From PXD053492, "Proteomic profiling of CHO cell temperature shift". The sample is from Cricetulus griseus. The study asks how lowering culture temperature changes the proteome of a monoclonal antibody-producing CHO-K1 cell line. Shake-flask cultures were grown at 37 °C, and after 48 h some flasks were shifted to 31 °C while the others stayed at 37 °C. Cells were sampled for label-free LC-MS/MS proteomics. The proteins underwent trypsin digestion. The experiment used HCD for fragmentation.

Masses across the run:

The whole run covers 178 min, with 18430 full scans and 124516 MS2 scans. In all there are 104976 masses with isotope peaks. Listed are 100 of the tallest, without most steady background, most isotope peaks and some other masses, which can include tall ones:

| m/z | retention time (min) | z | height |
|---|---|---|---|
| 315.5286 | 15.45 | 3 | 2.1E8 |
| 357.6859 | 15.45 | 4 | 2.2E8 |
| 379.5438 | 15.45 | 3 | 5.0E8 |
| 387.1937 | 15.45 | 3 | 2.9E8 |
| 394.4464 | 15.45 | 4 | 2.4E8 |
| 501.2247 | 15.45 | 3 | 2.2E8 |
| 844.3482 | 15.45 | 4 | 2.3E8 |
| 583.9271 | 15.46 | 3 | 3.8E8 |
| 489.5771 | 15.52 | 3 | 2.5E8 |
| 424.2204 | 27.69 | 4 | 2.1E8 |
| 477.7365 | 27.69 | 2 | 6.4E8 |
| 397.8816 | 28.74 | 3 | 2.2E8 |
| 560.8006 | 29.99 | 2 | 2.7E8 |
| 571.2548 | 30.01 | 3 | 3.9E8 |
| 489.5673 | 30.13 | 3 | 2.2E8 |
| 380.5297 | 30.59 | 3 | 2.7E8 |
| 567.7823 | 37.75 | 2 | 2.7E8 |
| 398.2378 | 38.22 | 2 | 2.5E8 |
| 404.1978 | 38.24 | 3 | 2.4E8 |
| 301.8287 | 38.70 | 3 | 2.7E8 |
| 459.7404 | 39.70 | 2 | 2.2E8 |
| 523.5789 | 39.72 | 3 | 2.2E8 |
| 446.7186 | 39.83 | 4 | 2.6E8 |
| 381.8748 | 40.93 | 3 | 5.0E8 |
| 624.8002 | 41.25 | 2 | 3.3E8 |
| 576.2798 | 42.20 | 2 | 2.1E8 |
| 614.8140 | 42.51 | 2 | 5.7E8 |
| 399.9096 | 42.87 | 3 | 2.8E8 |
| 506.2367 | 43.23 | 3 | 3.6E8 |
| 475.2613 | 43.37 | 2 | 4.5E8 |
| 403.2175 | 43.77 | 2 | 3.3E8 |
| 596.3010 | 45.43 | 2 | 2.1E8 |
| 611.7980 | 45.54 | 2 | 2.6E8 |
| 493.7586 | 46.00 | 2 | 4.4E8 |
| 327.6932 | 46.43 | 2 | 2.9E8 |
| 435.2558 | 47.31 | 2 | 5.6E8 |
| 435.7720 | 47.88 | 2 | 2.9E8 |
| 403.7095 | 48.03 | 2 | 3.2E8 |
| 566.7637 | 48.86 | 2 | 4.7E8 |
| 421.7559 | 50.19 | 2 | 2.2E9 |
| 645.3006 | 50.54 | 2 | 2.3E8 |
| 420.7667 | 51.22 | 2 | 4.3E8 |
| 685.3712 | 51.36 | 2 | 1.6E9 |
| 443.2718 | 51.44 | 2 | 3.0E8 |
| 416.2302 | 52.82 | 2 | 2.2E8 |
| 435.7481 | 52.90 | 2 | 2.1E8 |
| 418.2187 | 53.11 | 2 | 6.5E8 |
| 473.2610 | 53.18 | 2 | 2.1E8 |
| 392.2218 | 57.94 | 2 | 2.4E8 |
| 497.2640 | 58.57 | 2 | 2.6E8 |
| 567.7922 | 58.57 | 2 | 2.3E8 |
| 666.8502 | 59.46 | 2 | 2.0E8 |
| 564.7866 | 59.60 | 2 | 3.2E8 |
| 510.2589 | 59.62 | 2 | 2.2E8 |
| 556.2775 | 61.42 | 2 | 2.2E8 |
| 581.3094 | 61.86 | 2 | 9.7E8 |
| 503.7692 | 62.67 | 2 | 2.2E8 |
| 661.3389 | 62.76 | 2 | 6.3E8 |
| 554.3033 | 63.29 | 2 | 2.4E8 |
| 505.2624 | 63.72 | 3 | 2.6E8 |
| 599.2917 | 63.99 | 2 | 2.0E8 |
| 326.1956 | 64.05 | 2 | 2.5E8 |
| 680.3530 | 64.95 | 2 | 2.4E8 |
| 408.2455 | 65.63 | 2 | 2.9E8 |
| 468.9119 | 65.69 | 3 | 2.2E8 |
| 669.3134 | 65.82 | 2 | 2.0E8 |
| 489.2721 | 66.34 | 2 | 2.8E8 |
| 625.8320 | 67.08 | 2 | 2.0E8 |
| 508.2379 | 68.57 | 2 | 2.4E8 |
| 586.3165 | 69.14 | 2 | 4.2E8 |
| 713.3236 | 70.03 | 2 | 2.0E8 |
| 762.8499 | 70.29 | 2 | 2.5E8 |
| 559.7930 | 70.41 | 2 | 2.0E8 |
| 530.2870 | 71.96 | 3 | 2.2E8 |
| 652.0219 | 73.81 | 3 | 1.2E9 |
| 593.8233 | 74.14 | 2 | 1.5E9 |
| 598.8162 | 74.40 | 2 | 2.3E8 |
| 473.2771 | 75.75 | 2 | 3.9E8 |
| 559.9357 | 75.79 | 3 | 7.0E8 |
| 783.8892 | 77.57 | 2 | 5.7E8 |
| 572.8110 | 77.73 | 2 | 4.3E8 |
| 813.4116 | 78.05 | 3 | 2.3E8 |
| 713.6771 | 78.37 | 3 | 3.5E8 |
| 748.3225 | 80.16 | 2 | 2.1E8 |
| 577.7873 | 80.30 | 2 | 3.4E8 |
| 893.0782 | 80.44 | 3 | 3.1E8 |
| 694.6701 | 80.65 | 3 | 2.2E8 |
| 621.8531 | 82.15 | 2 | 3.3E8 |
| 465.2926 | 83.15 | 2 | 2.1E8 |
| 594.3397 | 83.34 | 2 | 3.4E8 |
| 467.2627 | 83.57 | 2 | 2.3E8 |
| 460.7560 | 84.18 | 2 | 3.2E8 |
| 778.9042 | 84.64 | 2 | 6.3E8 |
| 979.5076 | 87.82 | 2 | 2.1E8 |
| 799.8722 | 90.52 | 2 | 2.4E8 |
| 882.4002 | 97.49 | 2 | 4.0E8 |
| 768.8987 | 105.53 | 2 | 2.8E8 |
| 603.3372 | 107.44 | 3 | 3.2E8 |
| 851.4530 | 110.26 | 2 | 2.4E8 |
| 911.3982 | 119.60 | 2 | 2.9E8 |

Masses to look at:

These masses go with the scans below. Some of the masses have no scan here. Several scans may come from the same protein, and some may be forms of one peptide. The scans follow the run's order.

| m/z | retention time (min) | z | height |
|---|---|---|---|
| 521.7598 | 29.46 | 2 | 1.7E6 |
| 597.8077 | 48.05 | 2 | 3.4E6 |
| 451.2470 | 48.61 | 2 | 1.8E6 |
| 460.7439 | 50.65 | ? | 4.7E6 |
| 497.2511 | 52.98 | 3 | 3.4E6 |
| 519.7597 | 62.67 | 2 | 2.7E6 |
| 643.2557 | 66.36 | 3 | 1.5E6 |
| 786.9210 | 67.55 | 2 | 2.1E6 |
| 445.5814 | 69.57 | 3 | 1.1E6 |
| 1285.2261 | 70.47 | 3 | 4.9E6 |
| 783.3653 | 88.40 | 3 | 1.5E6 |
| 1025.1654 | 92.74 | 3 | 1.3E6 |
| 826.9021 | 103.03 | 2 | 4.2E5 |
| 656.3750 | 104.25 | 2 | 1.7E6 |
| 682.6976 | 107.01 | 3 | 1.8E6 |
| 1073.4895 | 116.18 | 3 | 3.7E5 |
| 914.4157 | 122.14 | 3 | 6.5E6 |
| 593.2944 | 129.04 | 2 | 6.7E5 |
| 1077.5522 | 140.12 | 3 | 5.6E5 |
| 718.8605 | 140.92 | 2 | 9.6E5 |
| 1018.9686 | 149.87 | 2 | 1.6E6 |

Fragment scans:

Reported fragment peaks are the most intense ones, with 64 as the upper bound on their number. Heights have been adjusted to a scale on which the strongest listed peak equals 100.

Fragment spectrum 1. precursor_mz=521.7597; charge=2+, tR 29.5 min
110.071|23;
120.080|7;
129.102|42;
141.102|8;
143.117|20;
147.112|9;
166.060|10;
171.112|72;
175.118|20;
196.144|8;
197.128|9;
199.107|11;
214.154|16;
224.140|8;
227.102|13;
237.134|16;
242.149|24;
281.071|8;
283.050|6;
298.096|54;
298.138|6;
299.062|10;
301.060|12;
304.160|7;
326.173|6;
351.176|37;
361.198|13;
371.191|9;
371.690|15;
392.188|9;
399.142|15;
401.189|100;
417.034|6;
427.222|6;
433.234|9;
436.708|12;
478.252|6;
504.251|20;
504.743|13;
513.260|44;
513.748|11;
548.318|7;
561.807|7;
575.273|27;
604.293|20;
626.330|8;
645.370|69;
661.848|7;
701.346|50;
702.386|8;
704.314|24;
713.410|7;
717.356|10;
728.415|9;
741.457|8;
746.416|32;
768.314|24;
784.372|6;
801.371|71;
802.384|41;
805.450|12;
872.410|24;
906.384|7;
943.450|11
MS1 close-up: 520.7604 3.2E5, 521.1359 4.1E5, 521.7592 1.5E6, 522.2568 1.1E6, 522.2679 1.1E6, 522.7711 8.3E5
Sequence: VAAPEAAEER
Reliability: very strong
Source protein: Eukaryotic translation initiation factor 3 subunit B (Eif3b, A0A3L7HQ14)
Peak assignments:
ion	m/z
y1	175.118
y2	304.160
y5	575.273
y6	704.314
y7	801.371
y7^2	401.189
y8	872.410
y8^2	436.708
y9	943.450
b2	171.112
b3	242.149
y7-18^2	392.188
b3-18	224.140
a2	143.117
a3	214.154
int APE	298.138

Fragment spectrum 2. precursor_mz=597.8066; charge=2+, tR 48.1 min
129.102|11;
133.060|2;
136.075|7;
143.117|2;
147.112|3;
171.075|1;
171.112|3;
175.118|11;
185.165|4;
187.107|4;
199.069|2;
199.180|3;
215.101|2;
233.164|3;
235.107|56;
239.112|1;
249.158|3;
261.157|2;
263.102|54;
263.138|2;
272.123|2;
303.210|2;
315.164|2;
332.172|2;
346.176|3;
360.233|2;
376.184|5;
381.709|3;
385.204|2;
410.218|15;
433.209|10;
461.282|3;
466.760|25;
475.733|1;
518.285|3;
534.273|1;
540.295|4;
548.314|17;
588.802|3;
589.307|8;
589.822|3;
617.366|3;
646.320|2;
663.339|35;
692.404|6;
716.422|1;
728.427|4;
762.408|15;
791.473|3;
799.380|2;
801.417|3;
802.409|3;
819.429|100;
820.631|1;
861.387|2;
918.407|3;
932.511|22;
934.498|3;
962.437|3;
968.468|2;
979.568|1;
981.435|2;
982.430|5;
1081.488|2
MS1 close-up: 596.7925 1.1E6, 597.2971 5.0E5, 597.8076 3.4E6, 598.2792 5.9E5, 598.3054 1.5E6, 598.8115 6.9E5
Sequence: DFIGVDSTGKR
Reliability: very strong
Source protein: E3 ubiquitin-protein ligase HECTD3 (I79_002967, G3GYR1)
Peak assignments:
ion	m/z
y1	175.118
y2	303.210
y3	360.233
y4	461.282
y5	548.314
y6	663.339
y6^2	332.172
y7	762.408
y7^2	381.709
y8	819.429
y8^2	410.218
y9	932.511
y9^2	466.760
y10^2	540.295
b2	263.102
b3	376.184
b4	433.209
y8-18	801.417
y8-17	802.409
a2	235.107
prec-18^2	588.802
int IG-28	143.117
int IG	171.112
int VD-28	187.107
int VD	215.101
int FI-28	233.164
int FI	261.157
int GVD	272.123
int IGVD	385.204

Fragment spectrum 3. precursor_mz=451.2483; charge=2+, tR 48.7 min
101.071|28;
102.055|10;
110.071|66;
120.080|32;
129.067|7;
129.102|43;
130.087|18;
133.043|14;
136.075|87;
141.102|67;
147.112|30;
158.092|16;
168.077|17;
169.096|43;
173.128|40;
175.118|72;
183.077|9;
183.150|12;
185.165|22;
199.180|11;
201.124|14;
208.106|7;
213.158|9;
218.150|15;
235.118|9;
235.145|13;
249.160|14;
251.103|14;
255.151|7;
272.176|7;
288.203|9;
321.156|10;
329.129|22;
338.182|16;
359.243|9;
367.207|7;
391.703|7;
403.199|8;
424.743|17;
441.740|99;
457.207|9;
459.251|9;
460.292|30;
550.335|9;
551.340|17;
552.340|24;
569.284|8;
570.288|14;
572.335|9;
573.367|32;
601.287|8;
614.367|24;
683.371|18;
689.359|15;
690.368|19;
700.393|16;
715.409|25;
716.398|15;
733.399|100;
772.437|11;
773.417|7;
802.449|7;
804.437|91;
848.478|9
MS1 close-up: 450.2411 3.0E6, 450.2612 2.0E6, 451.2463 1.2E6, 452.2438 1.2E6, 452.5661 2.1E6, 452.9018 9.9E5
Sequence: PAC(cam)LTALR
Reliability: very strong
Source protein: Deoxyhypusine hydroxylase (Dohh, A0A3L7HHJ9)
Peak assignments:
ion	m/z
y1	175.118
y2	288.203
y3	359.243
y4	460.292
y5	573.367
y6	733.399
y6^2	367.207
y7	804.437
b2	169.096
b3	329.129
y1-17	158.092
a2	141.102
imm C(cam)	133.043

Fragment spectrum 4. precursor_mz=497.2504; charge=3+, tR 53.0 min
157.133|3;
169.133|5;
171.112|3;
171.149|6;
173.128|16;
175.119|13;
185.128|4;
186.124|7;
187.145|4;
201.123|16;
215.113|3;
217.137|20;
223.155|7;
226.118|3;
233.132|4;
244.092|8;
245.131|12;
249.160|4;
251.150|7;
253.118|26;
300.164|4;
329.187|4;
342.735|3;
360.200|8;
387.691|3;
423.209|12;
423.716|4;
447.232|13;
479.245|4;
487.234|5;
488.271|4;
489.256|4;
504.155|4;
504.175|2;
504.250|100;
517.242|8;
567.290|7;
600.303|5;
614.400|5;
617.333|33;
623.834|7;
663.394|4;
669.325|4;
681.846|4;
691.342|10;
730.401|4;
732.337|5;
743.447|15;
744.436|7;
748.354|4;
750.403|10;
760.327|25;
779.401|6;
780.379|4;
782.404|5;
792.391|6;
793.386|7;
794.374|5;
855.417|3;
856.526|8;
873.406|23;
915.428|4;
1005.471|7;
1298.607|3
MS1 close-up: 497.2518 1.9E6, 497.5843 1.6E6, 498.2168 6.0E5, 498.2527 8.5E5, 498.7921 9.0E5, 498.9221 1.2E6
Sequence: GADIKDC(cam)LIGSGQR
Reliability: very strong
Source protein: E3 ubiquitin-protein ligase HECTD3 (I79_002967, G3GYR1)
Peak assignments:
ion	m/z
y1	175.119
y3	360.200
y4	447.232
y5	504.250
y6	617.333
y9	1005.471
y10^2	567.290
y11^2	623.834
b3	244.092
b6	600.303
b7	760.327
b8	873.406
y4-18^2	215.113
y5-17	487.234
y6-18^2	300.164
b8-18	855.417
b13-17	1298.607
a7	732.337
int IG	171.112
int IKDC(cam)	517.242

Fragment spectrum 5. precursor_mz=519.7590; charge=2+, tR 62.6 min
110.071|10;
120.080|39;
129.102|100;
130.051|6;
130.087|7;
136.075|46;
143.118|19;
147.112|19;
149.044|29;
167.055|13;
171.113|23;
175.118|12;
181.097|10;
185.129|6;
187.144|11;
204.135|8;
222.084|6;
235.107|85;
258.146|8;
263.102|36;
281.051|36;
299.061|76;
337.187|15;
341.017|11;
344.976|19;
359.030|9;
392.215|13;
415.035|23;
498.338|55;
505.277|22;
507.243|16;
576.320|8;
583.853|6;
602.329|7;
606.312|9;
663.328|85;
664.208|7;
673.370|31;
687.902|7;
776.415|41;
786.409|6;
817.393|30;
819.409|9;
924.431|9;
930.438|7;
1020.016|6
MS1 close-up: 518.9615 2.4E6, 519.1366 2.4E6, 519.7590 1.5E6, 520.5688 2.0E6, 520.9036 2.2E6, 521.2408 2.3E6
Against scan 2, the neutral mass is about 156.10 Da lighter. Recurring here: that scan's b2. Moved by the same mass: that scan's y2 to 147.112 (y1 here), y3 to 204.135 (y2 here), y5 to 392.215 (y4 here), y6 to 507.243 (y5 here), y7 to 606.312 (y6 here).
Sequence: DFIGVDSTGK
Reliability: very strong
Source protein: E3 ubiquitin-protein ligase HECTD3 (I79_002967, G3GYR1)
Peak assignments:
ion	m/z
y1	147.112
y2	204.135
y4	392.215
y5	507.243
y6	606.312
y7	663.328
y8	776.415
b2	263.102
y1-18	129.102
y1-17	130.087
a2	235.107
imm F	120.080

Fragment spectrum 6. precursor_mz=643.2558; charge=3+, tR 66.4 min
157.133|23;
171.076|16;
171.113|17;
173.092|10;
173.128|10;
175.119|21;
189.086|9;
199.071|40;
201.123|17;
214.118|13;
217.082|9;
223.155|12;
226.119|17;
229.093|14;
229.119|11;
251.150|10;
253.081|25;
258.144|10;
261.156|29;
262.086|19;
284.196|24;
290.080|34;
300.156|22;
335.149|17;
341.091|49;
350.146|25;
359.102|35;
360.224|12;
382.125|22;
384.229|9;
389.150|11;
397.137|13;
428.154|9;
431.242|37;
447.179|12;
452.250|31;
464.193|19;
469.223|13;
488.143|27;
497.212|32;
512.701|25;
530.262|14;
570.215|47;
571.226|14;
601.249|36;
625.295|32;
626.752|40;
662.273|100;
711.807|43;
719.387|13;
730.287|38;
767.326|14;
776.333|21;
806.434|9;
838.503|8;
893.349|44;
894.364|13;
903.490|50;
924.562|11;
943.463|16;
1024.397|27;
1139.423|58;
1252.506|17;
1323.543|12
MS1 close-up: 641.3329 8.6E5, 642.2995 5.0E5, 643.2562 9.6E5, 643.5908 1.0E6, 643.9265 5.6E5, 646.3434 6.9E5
Sequence: ESC(cam)EVALDMYEHEC(cam)R
Reliability: very strong
Source protein: Deoxyhypusine hydroxylase (Dohh, A0A3L7HHJ9)
Peak assignments:
ion	m/z
y1	175.119
y2	335.149
y3	464.193
y4	601.249
y5	730.287
y6	893.349
y6^2	447.179
y7	1024.397
y7^2	512.701
y8	1139.423
y8^2	570.215
y9	1252.506
y9^2	626.752
y10	1323.543
y10^2	662.273
y11^2	711.807
y12^2	776.333
b2	217.082
y12-18^2	767.326
b2-18	199.071
b3-18	359.102
b4-18	488.143
a2	189.086
int VA	171.113
int EV-28	201.123
int EV	229.119
int C(cam)E-28	262.086
int VAL	284.196
int C(cam)E	290.080
int EVA	300.156
int C(cam)EV	389.150

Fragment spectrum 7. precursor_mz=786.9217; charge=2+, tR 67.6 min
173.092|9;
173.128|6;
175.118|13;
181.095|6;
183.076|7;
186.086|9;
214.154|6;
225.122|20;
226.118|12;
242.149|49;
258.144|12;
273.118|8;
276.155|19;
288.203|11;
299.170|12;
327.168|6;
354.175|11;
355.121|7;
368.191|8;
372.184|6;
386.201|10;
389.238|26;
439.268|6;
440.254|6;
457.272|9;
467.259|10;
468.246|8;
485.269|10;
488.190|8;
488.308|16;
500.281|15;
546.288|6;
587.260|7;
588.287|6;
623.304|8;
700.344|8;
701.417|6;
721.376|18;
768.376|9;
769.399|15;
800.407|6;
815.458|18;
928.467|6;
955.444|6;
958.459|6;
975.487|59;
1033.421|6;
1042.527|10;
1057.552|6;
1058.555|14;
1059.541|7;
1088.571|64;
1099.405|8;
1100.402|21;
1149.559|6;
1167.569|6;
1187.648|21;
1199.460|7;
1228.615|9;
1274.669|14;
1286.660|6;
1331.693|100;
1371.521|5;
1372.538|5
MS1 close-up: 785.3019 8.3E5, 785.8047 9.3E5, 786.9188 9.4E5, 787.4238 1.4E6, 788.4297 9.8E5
Sequence: IQGSVIC(cam)NNVVIEK
Reliability: very strong
Source protein: E3 ubiquitin-protein ligase HECTD3 (I79_002967, G3GYR1)
Peak assignments:
ion	m/z
y2	276.155
y3	389.238
y4	488.308
y6	701.417
y7	815.458
y8	975.487
y9	1088.571
y10	1187.648
y11	1274.669
y12	1331.693
b2	242.149
b3	299.170
b4	386.201
b5	485.269
y2-18	258.144
y8-17	958.459
y13-18^2	721.376
b2-17	225.122
b4-18	368.191
b5-18	467.259
b5-17	468.246
b11-17	1167.569
a2	214.154
a5	457.272
int QG	186.086
int QGS	273.118
int QGSV	372.184
int C(cam)NNV	488.190

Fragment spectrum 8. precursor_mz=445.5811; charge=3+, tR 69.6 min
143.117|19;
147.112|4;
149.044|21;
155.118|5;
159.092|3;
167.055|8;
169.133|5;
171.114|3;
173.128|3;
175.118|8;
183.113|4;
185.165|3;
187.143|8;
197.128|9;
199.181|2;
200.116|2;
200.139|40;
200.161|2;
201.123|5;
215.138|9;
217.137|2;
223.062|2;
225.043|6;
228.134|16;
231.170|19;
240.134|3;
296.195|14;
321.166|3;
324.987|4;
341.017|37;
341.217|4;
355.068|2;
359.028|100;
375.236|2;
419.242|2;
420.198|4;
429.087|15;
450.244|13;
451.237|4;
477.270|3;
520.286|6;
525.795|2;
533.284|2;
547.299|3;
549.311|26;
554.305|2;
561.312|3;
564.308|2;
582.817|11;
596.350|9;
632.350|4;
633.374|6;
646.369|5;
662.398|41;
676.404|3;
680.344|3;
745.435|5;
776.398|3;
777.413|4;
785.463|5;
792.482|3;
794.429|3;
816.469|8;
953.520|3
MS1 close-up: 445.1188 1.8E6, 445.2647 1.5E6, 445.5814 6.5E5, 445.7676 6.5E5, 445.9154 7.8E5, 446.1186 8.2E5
Sequence: GLGGPHAIAWISR
Reliability: very strong
Source protein: Deoxyhypusine hydroxylase (Dohh, A0A3L7HHJ9)
Peak assignments:
ion	m/z
y1	175.118
y3	375.236
y4	561.312
y5	632.350
y6	745.435
y7	816.469
y8	953.520
y8^2	477.270
y9^2	525.795
y10^2	554.305
y11^2	582.817
b2	171.114
b3	228.134
a2	143.117
a3	200.139
int PHAI	419.242
imm W	159.092

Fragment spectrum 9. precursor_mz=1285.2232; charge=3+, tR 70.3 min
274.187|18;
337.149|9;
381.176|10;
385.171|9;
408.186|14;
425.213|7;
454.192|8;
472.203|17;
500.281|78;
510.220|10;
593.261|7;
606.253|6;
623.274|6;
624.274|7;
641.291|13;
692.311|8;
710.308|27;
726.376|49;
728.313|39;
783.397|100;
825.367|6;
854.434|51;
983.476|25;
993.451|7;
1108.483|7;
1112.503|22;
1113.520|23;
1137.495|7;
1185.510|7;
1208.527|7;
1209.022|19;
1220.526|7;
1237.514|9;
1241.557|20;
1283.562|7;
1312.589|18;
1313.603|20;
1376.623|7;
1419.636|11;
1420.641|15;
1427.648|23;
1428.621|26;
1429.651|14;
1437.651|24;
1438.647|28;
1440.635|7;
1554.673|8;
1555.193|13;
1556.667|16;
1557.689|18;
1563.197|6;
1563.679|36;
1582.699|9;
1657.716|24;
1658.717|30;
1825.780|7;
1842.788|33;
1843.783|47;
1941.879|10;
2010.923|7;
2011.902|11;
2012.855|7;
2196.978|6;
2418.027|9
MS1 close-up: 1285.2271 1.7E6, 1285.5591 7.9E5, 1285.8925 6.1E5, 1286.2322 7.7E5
Sequence: QQPASESPPADETVGSGGSEVGQTEDAEEEAGPEPEVR at M+1
Reliability: weak
Alternatives: QQPASESPPADETVGSGGSEVGQ(deam)TEDAEEEAGPEPEVR [very weak]
Source protein: Eukaryotic translation initiation factor 3 subunit B (Eif3b, A0A3L7HQ14)
Peak assignments, assuming the first:
ion	m/z
y2	274.187
y4	500.281
y6	726.376
y7	783.397
y8	854.434
y9	983.476
y10	1112.503
y11	1241.557
y12	1312.589
y13	1427.648
y14	1556.667
y15	1657.716
y17	1842.788
y18	1941.879
y24^2	1208.527
y31^2	1563.197
b4	425.213
b6	641.291
b7	728.313
b8	825.367
b10	993.451
b11	1108.483
b12	1237.514
b14	1437.651
b21	2010.923
y17-17	1825.780
y21-18	2196.978
y31-17^2	1554.673
b3-17	337.149
b4-17	408.186
b6-18	623.274
b6-17	624.274
b7-18	710.308
b12-17	1220.526
b14-18	1419.636
b14-17	1420.641
b16-18	1563.679
int PPAD	381.176
int PASE	385.171
int PASES	472.203
int PPADE	510.220
y24^2 isotope	1209.022
y12 isotope	1313.603
b14 isotope	1438.647
y15 isotope	1658.717
y17 isotope	1843.783

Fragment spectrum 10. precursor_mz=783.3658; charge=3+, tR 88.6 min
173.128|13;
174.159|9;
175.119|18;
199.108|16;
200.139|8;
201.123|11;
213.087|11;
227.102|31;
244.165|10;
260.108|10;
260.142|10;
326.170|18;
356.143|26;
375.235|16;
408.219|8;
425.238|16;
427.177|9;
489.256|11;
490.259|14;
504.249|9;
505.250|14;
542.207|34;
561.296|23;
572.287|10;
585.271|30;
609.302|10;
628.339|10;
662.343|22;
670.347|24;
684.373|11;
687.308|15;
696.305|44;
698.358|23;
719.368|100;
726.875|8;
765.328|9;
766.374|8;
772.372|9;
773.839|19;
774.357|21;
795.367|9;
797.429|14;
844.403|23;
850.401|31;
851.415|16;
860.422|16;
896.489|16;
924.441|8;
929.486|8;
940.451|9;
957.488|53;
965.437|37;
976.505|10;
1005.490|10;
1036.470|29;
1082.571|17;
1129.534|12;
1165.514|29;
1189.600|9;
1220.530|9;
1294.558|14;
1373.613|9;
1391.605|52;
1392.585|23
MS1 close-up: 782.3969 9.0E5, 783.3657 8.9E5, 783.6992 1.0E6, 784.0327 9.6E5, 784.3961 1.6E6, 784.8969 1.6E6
Sequence: MKPDIVC(cam)IPEEADMGTADSLR
Reliability: very strong
Source protein: E3 ubiquitin-protein ligase HECTD3 (I79_002967, G3GYR1)
Peak assignments:
ion	m/z
y1	175.119
y3	375.235
y4	490.259
y5	561.296
y6	662.343
y7	719.368
y8	850.401
y9	965.437
y10	1036.470
y11	1165.514
y12	1294.558
y13	1391.605
y13^2	696.305
b2	260.142
b6	684.373
b7	844.403
b8	957.488
y13-18	1373.613
y13-18^2	687.308
b8-17	940.451
a8	929.486
int SL-28	173.128
int PE-28	199.108
int SL	201.123
int PD	213.087
int PE	227.102
int PDI	326.170
int PEE	356.143
int PDIV	425.238
int PEEAD	542.207
int PDIVC(cam)	585.271

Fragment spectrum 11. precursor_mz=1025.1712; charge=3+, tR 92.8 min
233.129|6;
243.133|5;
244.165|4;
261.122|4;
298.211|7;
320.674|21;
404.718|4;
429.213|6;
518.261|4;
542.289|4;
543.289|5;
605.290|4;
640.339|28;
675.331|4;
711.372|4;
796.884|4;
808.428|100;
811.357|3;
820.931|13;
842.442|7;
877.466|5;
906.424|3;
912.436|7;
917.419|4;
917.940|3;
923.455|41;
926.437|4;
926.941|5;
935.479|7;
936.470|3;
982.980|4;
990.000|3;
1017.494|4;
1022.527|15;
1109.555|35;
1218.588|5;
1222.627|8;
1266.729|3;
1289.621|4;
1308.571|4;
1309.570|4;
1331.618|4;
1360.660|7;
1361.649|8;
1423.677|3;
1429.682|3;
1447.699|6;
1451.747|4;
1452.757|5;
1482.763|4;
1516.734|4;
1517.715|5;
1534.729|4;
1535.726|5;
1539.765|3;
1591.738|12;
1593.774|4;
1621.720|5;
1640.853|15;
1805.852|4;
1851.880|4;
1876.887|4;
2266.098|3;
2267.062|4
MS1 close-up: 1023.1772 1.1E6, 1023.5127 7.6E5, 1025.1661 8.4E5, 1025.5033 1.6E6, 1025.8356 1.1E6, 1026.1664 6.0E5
Sequence: LEWLQQHPGEAASSGPYLSVDPAPPAAER
Reliability: very strong
Source protein: Deoxyhypusine hydroxylase (Dohh, A0A3L7HHJ9)
Peak assignments:
ion	m/z
y5	543.289
y6	640.339
y6^2	320.674
y7	711.372
y8	808.428
y8^2	404.718
y9	923.455
y10	1022.527
y11	1109.555
y12	1222.627
y14	1482.763
y15	1539.765
b2	243.133
b3	429.213
b4	542.289
b7	935.479
b10	1218.588
b11	1289.621
b12	1360.660
b13	1447.699
b14	1534.729
b15	1591.738
b17	1851.880
b17^2	926.437
b18^2	982.980
b21	2266.098
y9-17	906.424
b13-18	1429.682
b14-18	1516.734
b14-17	1517.715
b17-18^2	917.419
b19-18^2	1017.494
int PY-28	233.129
int PY	261.122
int PYLSVD	675.331
b17^2 isotope	926.941
b14 isotope	1535.726

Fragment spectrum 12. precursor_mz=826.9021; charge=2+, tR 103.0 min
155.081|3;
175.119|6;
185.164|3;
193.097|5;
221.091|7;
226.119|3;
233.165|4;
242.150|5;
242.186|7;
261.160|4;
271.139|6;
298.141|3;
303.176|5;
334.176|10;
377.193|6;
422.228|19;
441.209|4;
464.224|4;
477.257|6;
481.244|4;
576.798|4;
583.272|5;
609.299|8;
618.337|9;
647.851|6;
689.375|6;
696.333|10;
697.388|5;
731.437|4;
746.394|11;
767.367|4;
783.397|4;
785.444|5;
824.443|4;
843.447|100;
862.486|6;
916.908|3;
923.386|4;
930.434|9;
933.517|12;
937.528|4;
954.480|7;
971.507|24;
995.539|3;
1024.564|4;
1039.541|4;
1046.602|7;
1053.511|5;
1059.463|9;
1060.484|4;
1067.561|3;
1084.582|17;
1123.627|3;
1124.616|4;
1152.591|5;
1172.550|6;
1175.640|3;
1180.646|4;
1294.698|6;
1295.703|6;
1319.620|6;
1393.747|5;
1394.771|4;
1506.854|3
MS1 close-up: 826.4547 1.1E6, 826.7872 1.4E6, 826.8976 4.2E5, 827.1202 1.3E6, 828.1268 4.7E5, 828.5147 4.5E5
Sequence: GYIFLEYASPAHAVD
Reliability: very strong
Source protein: Eukaryotic translation initiation factor 3 subunit B (Eif3b, A0A3L7HQ14)
Peak assignments:
ion	m/z
y4	441.209
y6	609.299
y7	696.333
y8	767.367
y9	930.434
y10	1059.463
y11	1172.550
y12	1319.620
b2	221.091
b3	334.176
b4	481.244
a2	193.097

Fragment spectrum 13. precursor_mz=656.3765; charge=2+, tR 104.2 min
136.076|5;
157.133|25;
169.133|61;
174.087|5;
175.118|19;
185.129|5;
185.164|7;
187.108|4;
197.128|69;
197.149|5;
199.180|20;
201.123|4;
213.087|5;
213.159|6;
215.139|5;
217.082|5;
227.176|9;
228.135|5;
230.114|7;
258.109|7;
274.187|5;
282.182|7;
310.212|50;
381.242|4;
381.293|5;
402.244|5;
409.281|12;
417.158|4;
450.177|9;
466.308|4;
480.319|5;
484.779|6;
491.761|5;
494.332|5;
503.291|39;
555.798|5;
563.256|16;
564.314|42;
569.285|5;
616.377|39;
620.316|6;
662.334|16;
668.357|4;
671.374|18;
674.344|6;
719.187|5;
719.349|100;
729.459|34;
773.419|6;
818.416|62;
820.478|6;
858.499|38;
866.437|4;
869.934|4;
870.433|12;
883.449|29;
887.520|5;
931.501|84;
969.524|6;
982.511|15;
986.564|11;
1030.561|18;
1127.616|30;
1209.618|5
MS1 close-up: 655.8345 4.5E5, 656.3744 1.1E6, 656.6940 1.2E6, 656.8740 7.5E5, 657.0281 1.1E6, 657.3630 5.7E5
Sequence: AIPVLVGVLC(cam)DR
Reliability: very strong
Source protein: Deoxyhypusine hydroxylase (Dohh, A0A3L7HHJ9)
Peak assignments:
ion	m/z
y1	175.118
y3	450.177
y4	563.256
y5	662.334
y6	719.349
y7	818.416
y8	931.501
y9	1030.561
y10	1127.616
y10^2	564.314
b2	185.129
b3	282.182
b4	381.242
b5	494.332
y10-17^2	555.798
a2	157.133
int PV-28	169.133
int VL-28	185.164
int PV	197.128
int VL	213.159
int IPV	310.212
int PVLV	409.281
Another precursor seems to contribute: NSLKDLPDVQELITQVR, 3+, precursor 656.70. Ions: y2 274.187, y3 402.244, y4 503.291, y5 616.377, b6 671.374, y6 729.459, y7 858.499, b8 883.449, b9 982.511, y8 986.564

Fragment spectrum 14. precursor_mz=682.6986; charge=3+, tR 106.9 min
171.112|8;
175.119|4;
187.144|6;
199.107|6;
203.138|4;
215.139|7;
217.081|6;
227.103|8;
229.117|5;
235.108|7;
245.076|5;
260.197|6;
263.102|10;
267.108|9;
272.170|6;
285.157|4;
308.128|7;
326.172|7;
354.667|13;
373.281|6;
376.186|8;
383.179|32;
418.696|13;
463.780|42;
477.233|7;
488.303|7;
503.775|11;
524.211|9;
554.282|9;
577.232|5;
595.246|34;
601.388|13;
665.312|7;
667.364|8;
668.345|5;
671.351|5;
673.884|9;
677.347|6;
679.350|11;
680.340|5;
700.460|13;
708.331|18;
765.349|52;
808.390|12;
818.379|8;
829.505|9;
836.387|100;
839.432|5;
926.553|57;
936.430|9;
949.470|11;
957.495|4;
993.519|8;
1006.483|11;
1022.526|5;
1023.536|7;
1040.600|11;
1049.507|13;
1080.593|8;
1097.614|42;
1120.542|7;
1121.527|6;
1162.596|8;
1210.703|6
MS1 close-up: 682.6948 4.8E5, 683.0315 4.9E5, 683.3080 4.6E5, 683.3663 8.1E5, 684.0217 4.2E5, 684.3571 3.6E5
Sequence: HEAGEALGAIGNPEVLDLLK
Reliability: very strong
Source protein: Deoxyhypusine hydroxylase (Dohh, A0A3L7HHJ9)
Peak assignments:
ion	m/z
y2	260.197
y3	373.281
y3^2	187.144
y4	488.303
y5	601.388
y6	700.460
y7	829.505
y8	926.553
y8^2	463.780
y9	1040.600
y10	1097.614
y11	1210.703
b2	267.108
b5	524.211
b6	595.246
b7	708.331
b7^2	354.667
b8	765.349
b8^2	383.179
b9	836.387
b9^2	418.696
b10	949.470
b11	1006.483
b12	1120.542
y10-17	1080.593
b6-18	577.232
b9-18	818.379
b14-17^2	665.312
a9	808.390
int LG	171.112
int PE-28	199.107
int PE	227.103
int EV	229.117
int IGN	285.157
int PEV	326.172
int PEVLD	554.282
int PEVLDL	667.364

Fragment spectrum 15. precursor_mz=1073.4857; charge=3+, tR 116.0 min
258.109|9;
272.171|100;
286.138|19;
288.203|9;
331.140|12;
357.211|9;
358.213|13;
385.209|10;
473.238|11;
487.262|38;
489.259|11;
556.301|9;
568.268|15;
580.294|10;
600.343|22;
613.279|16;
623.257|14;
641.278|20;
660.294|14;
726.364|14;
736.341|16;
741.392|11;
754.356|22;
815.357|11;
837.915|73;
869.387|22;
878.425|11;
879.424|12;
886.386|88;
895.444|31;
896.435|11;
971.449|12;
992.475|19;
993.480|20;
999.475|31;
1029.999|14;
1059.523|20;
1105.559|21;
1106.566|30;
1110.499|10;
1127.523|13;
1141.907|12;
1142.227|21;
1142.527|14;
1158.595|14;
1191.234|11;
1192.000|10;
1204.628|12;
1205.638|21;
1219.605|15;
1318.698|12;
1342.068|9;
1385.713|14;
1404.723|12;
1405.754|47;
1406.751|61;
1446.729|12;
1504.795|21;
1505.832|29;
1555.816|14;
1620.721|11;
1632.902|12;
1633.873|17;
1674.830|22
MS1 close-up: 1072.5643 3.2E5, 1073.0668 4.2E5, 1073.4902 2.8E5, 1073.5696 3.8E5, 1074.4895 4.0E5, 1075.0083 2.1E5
Sequence: QENQESVGVSGLEQLGC(cam)EFQLPEGSEDPR
Reliability: strong
Source protein: General transcription factor III C 1 (Gtf3c1, A0A8C2LGB1)
Peak assignments:
ion	m/z
y2	272.171
y6	660.294
y8	886.386
y9	999.475
y10	1127.523
y14	1620.721
b2	258.109
b7	815.357
b9	971.449
y10-17	1110.499
int VSGL	357.211
Another precursor seems to contribute: GIDVQQVSLVINYDLPTNR, 2+, precursor 1072.57. Ions: b3 286.138, b4 385.209, y4 487.262, y5 600.343, y8 992.475, y9 1105.559, y10 1204.628

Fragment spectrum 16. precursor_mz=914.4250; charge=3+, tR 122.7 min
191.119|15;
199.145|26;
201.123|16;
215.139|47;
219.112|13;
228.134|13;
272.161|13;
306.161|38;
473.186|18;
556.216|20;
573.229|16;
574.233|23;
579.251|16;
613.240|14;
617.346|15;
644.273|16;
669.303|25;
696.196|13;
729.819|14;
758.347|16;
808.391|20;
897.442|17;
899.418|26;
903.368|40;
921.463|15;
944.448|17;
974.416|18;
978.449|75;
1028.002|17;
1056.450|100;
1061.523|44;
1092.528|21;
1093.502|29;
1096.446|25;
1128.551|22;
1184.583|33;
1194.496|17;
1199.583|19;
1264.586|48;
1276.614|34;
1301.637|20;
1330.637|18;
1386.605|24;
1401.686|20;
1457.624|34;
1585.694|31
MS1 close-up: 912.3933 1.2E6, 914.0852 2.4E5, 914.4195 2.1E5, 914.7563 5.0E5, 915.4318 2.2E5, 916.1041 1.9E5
Sequence: TIEDDLVSALVQAGC(cam)IPENHGTDMR
Reliability: very strong
Source protein: Pseudouridylate synthase 1 homolog (Pus1, A0A8C2MLU4)
Peak assignments:
ion	m/z
y2	306.161
y5	579.251
y9	1056.450
y12	1386.605
y13	1457.624
y14	1585.694
y16^2	899.418
y18^2	978.449
y19^2	1028.002
y22^2	1199.583
b2	215.139
b5	574.233
b9	944.448
b5-18	556.216
b6-18	669.303
int VQ	228.134
int SAL	272.161
int IEDD	473.186

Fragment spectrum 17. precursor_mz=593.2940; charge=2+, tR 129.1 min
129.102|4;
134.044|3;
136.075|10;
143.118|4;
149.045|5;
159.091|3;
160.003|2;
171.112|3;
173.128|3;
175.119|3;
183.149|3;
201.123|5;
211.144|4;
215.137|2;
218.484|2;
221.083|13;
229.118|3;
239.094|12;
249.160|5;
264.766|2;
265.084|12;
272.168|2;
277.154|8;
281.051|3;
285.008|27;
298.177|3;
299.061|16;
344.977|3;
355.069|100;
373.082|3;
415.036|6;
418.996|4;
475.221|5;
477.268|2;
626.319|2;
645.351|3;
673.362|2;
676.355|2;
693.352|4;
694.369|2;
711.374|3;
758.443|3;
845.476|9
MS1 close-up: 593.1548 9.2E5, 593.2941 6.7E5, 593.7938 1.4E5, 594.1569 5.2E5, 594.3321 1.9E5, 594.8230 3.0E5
Sequence: YLVTFSPLMD
Reliability: strong
Source protein: Eukaryotic translation initiation factor 3 subunit B (Eif3b, A0A3L7HQ14)
Peak assignments:
ion	m/z
y1	134.044
y2	265.084
y4	475.221
b2	277.154
b4	477.268
b6	711.374
a2	249.160
imm Y	136.075

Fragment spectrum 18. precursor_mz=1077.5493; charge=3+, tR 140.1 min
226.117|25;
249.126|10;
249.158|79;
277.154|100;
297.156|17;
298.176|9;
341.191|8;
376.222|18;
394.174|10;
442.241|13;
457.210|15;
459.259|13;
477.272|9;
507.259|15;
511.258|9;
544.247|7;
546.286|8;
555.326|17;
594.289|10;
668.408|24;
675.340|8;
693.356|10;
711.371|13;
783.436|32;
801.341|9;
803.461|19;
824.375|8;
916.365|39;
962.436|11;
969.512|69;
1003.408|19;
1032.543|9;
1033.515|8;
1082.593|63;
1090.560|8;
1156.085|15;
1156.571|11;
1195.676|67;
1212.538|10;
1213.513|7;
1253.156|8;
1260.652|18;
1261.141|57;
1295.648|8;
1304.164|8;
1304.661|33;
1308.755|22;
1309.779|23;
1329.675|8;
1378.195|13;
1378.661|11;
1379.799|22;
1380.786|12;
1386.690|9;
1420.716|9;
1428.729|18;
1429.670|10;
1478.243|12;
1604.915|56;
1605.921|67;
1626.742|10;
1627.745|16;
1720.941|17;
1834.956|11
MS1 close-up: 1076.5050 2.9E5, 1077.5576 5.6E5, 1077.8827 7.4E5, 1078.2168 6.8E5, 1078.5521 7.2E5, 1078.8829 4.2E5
Against scan 17, the neutral mass is about 2045.05 Da heavier. The peaks in common include scan 17's b2, b4 and b6.
Sequence: YLVTFSPLMDTQDDPQAIIIWDILTGHK
Reliability: very strong
Source protein: Eukaryotic translation initiation factor 3 subunit B (Eif3b, A0A3L7HQ14)
Peak assignments:
ion	m/z
y3	341.191
y4	442.241
y5	555.326
y6	668.408
y7	783.436
y8	969.512
y9	1082.593
y10	1195.676
y11	1308.755
y12	1379.799
y14	1604.915
y16	1834.956
y18^2	1032.543
y22^2	1260.652
y23^2	1304.164
b2	277.154
b3	376.222
b4	477.272
b6	711.371
b14	1626.742
y23-17^2	1295.648
b4-18	459.259
b6-18	693.356
b12-18	1378.661
a2	249.158
int PQ	226.117
int PQA	297.156
int SPL	298.176
int PLMD	457.210
y14 isotope	1605.921
b14 isotope	1627.745

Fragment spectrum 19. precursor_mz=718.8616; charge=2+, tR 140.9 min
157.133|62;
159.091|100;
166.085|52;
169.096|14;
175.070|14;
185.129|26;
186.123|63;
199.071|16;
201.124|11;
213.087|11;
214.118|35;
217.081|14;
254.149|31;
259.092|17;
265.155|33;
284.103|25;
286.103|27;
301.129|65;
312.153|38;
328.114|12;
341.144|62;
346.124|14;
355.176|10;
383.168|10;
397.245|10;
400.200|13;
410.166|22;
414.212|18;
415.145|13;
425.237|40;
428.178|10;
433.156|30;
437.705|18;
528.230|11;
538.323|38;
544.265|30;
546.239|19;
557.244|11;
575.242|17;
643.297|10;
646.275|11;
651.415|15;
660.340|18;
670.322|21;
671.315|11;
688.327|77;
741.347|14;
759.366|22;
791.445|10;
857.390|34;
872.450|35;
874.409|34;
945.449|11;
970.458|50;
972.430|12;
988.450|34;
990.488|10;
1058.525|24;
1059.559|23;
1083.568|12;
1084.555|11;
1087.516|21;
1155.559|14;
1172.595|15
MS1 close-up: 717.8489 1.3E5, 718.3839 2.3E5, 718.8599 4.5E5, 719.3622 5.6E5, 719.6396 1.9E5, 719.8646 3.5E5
Sequence: unidentified

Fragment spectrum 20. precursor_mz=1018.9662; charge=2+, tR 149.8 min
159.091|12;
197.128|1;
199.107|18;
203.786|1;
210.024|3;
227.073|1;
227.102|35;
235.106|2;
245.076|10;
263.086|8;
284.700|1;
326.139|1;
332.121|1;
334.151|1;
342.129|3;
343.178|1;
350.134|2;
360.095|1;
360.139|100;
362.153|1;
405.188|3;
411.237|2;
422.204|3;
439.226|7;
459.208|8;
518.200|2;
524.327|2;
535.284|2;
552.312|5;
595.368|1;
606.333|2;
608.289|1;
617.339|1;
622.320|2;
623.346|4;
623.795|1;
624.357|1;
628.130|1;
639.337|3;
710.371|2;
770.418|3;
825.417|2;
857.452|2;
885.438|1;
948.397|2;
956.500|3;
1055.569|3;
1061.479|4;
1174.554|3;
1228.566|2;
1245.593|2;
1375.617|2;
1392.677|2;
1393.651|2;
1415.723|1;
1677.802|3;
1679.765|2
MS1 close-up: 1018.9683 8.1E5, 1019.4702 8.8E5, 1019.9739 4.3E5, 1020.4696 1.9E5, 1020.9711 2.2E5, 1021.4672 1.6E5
Sequence: DFSWSPGGNIIAFWVPED
Reliability: very strong
Source protein: Eukaryotic translation initiation factor 3 subunit B (Eif3b, A0A3L7HQ14)
Peak assignments:
ion	m/z
y2	263.086
y3	360.139
y4	459.208
b3	350.134
b9	948.397
b10	1061.479
b11	1174.554
b12	1245.593
b13	1392.677
b15	1677.802
y2-18	245.076
y3-18	342.129
b3-18	332.121
b4-18	518.200
b12-17	1228.566
b13-17	1375.617
a2	235.106
int VP	197.128
int PE-28	199.107
int PE	227.102
int PGGNII	552.312
imm W	159.091

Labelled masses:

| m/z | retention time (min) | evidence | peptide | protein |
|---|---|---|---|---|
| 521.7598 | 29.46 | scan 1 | VAAPEAAEER | Eif3b |
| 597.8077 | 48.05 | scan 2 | DFIGVDSTGKR | E3 ubiquitin-protein ligase HECTD3 (G3GYR1) |
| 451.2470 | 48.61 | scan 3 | PAC(cam)LTALR | Dohh |
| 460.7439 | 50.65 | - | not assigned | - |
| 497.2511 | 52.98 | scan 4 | GADIKDC(cam)LIGSGQR | E3 ubiquitin-protein ligase HECTD3 (G3GYR1) |
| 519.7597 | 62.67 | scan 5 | DFIGVDSTGK | E3 ubiquitin-protein ligase HECTD3 (G3GYR1) |
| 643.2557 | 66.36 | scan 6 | ESC(cam)EVALDMYEHEC(cam)R | Dohh |
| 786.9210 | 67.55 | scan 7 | IQGSVIC(cam)NNVVIEK | E3 ubiquitin-protein ligase HECTD3 (G3GYR1) |
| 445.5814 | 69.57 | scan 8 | GLGGPHAIAWISR | Dohh |
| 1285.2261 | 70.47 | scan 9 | QQPASESPPADETVGSGGSEVGQTEDAEEEAGPEPEVR at M+1 (uncertain) | Eif3b |
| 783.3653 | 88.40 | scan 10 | MKPDIVC(cam)IPEEADMGTADSLR | E3 ubiquitin-protein ligase HECTD3 (G3GYR1) |
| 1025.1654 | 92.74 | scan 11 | LEWLQQHPGEAASSGPYLSVDPAPPAAER | Dohh |
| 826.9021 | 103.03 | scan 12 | GYIFLEYASPAHAVD | Eif3b |
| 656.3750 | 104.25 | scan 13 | AIPVLVGVLC(cam)DR | Dohh |
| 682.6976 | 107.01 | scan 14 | HEAGEALGAIGNPEVLDLLK | Dohh |
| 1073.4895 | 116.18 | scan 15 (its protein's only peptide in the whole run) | QENQESVGVSGLEQLGC(cam)EFQLPEGSEDPR | Gtf3c1 (rests on one peptide) |
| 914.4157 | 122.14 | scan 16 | TIEDDLVSALVQAGC(cam)IPENHGTDMR | Pus1 |
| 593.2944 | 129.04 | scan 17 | YLVTFSPLMD | Eif3b |
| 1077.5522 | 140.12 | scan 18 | YLVTFSPLMDTQDDPQAIIIWDILTGHK | Eif3b |
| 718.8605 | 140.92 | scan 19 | not assigned | - |
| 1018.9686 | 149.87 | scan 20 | DFSWSPGGNIIAFWVPED | Eif3b |

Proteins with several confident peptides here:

- Scans 1, 9, 12, 17, 18 and 20: 6 peptides of Eukaryotic translation initiation factor 3 subunit B (Eif3b, A0A3L7HQ14). These scans cover residues 7-16, 22-59, 218-232, 374-401 and 456-473 of its 801 residues.
- Scans 2, 4, 5, 7 and 10: 5 peptides of E3 ubiquitin-protein ligase HECTD3 (I79_002967, G3GYR1). These scans cover residues 819-839, 904-914 and 1152-1179 of its 1200 residues.
- Scans 3, 6, 8, 11, 13 and 14: 6 peptides of Deoxyhypusine hydroxylase (Dohh, A0A3L7HHJ9). These scans cover residues 33-45, 70-81, 89-108, 129-157, 253-260 and 272-286 of its 302 residues.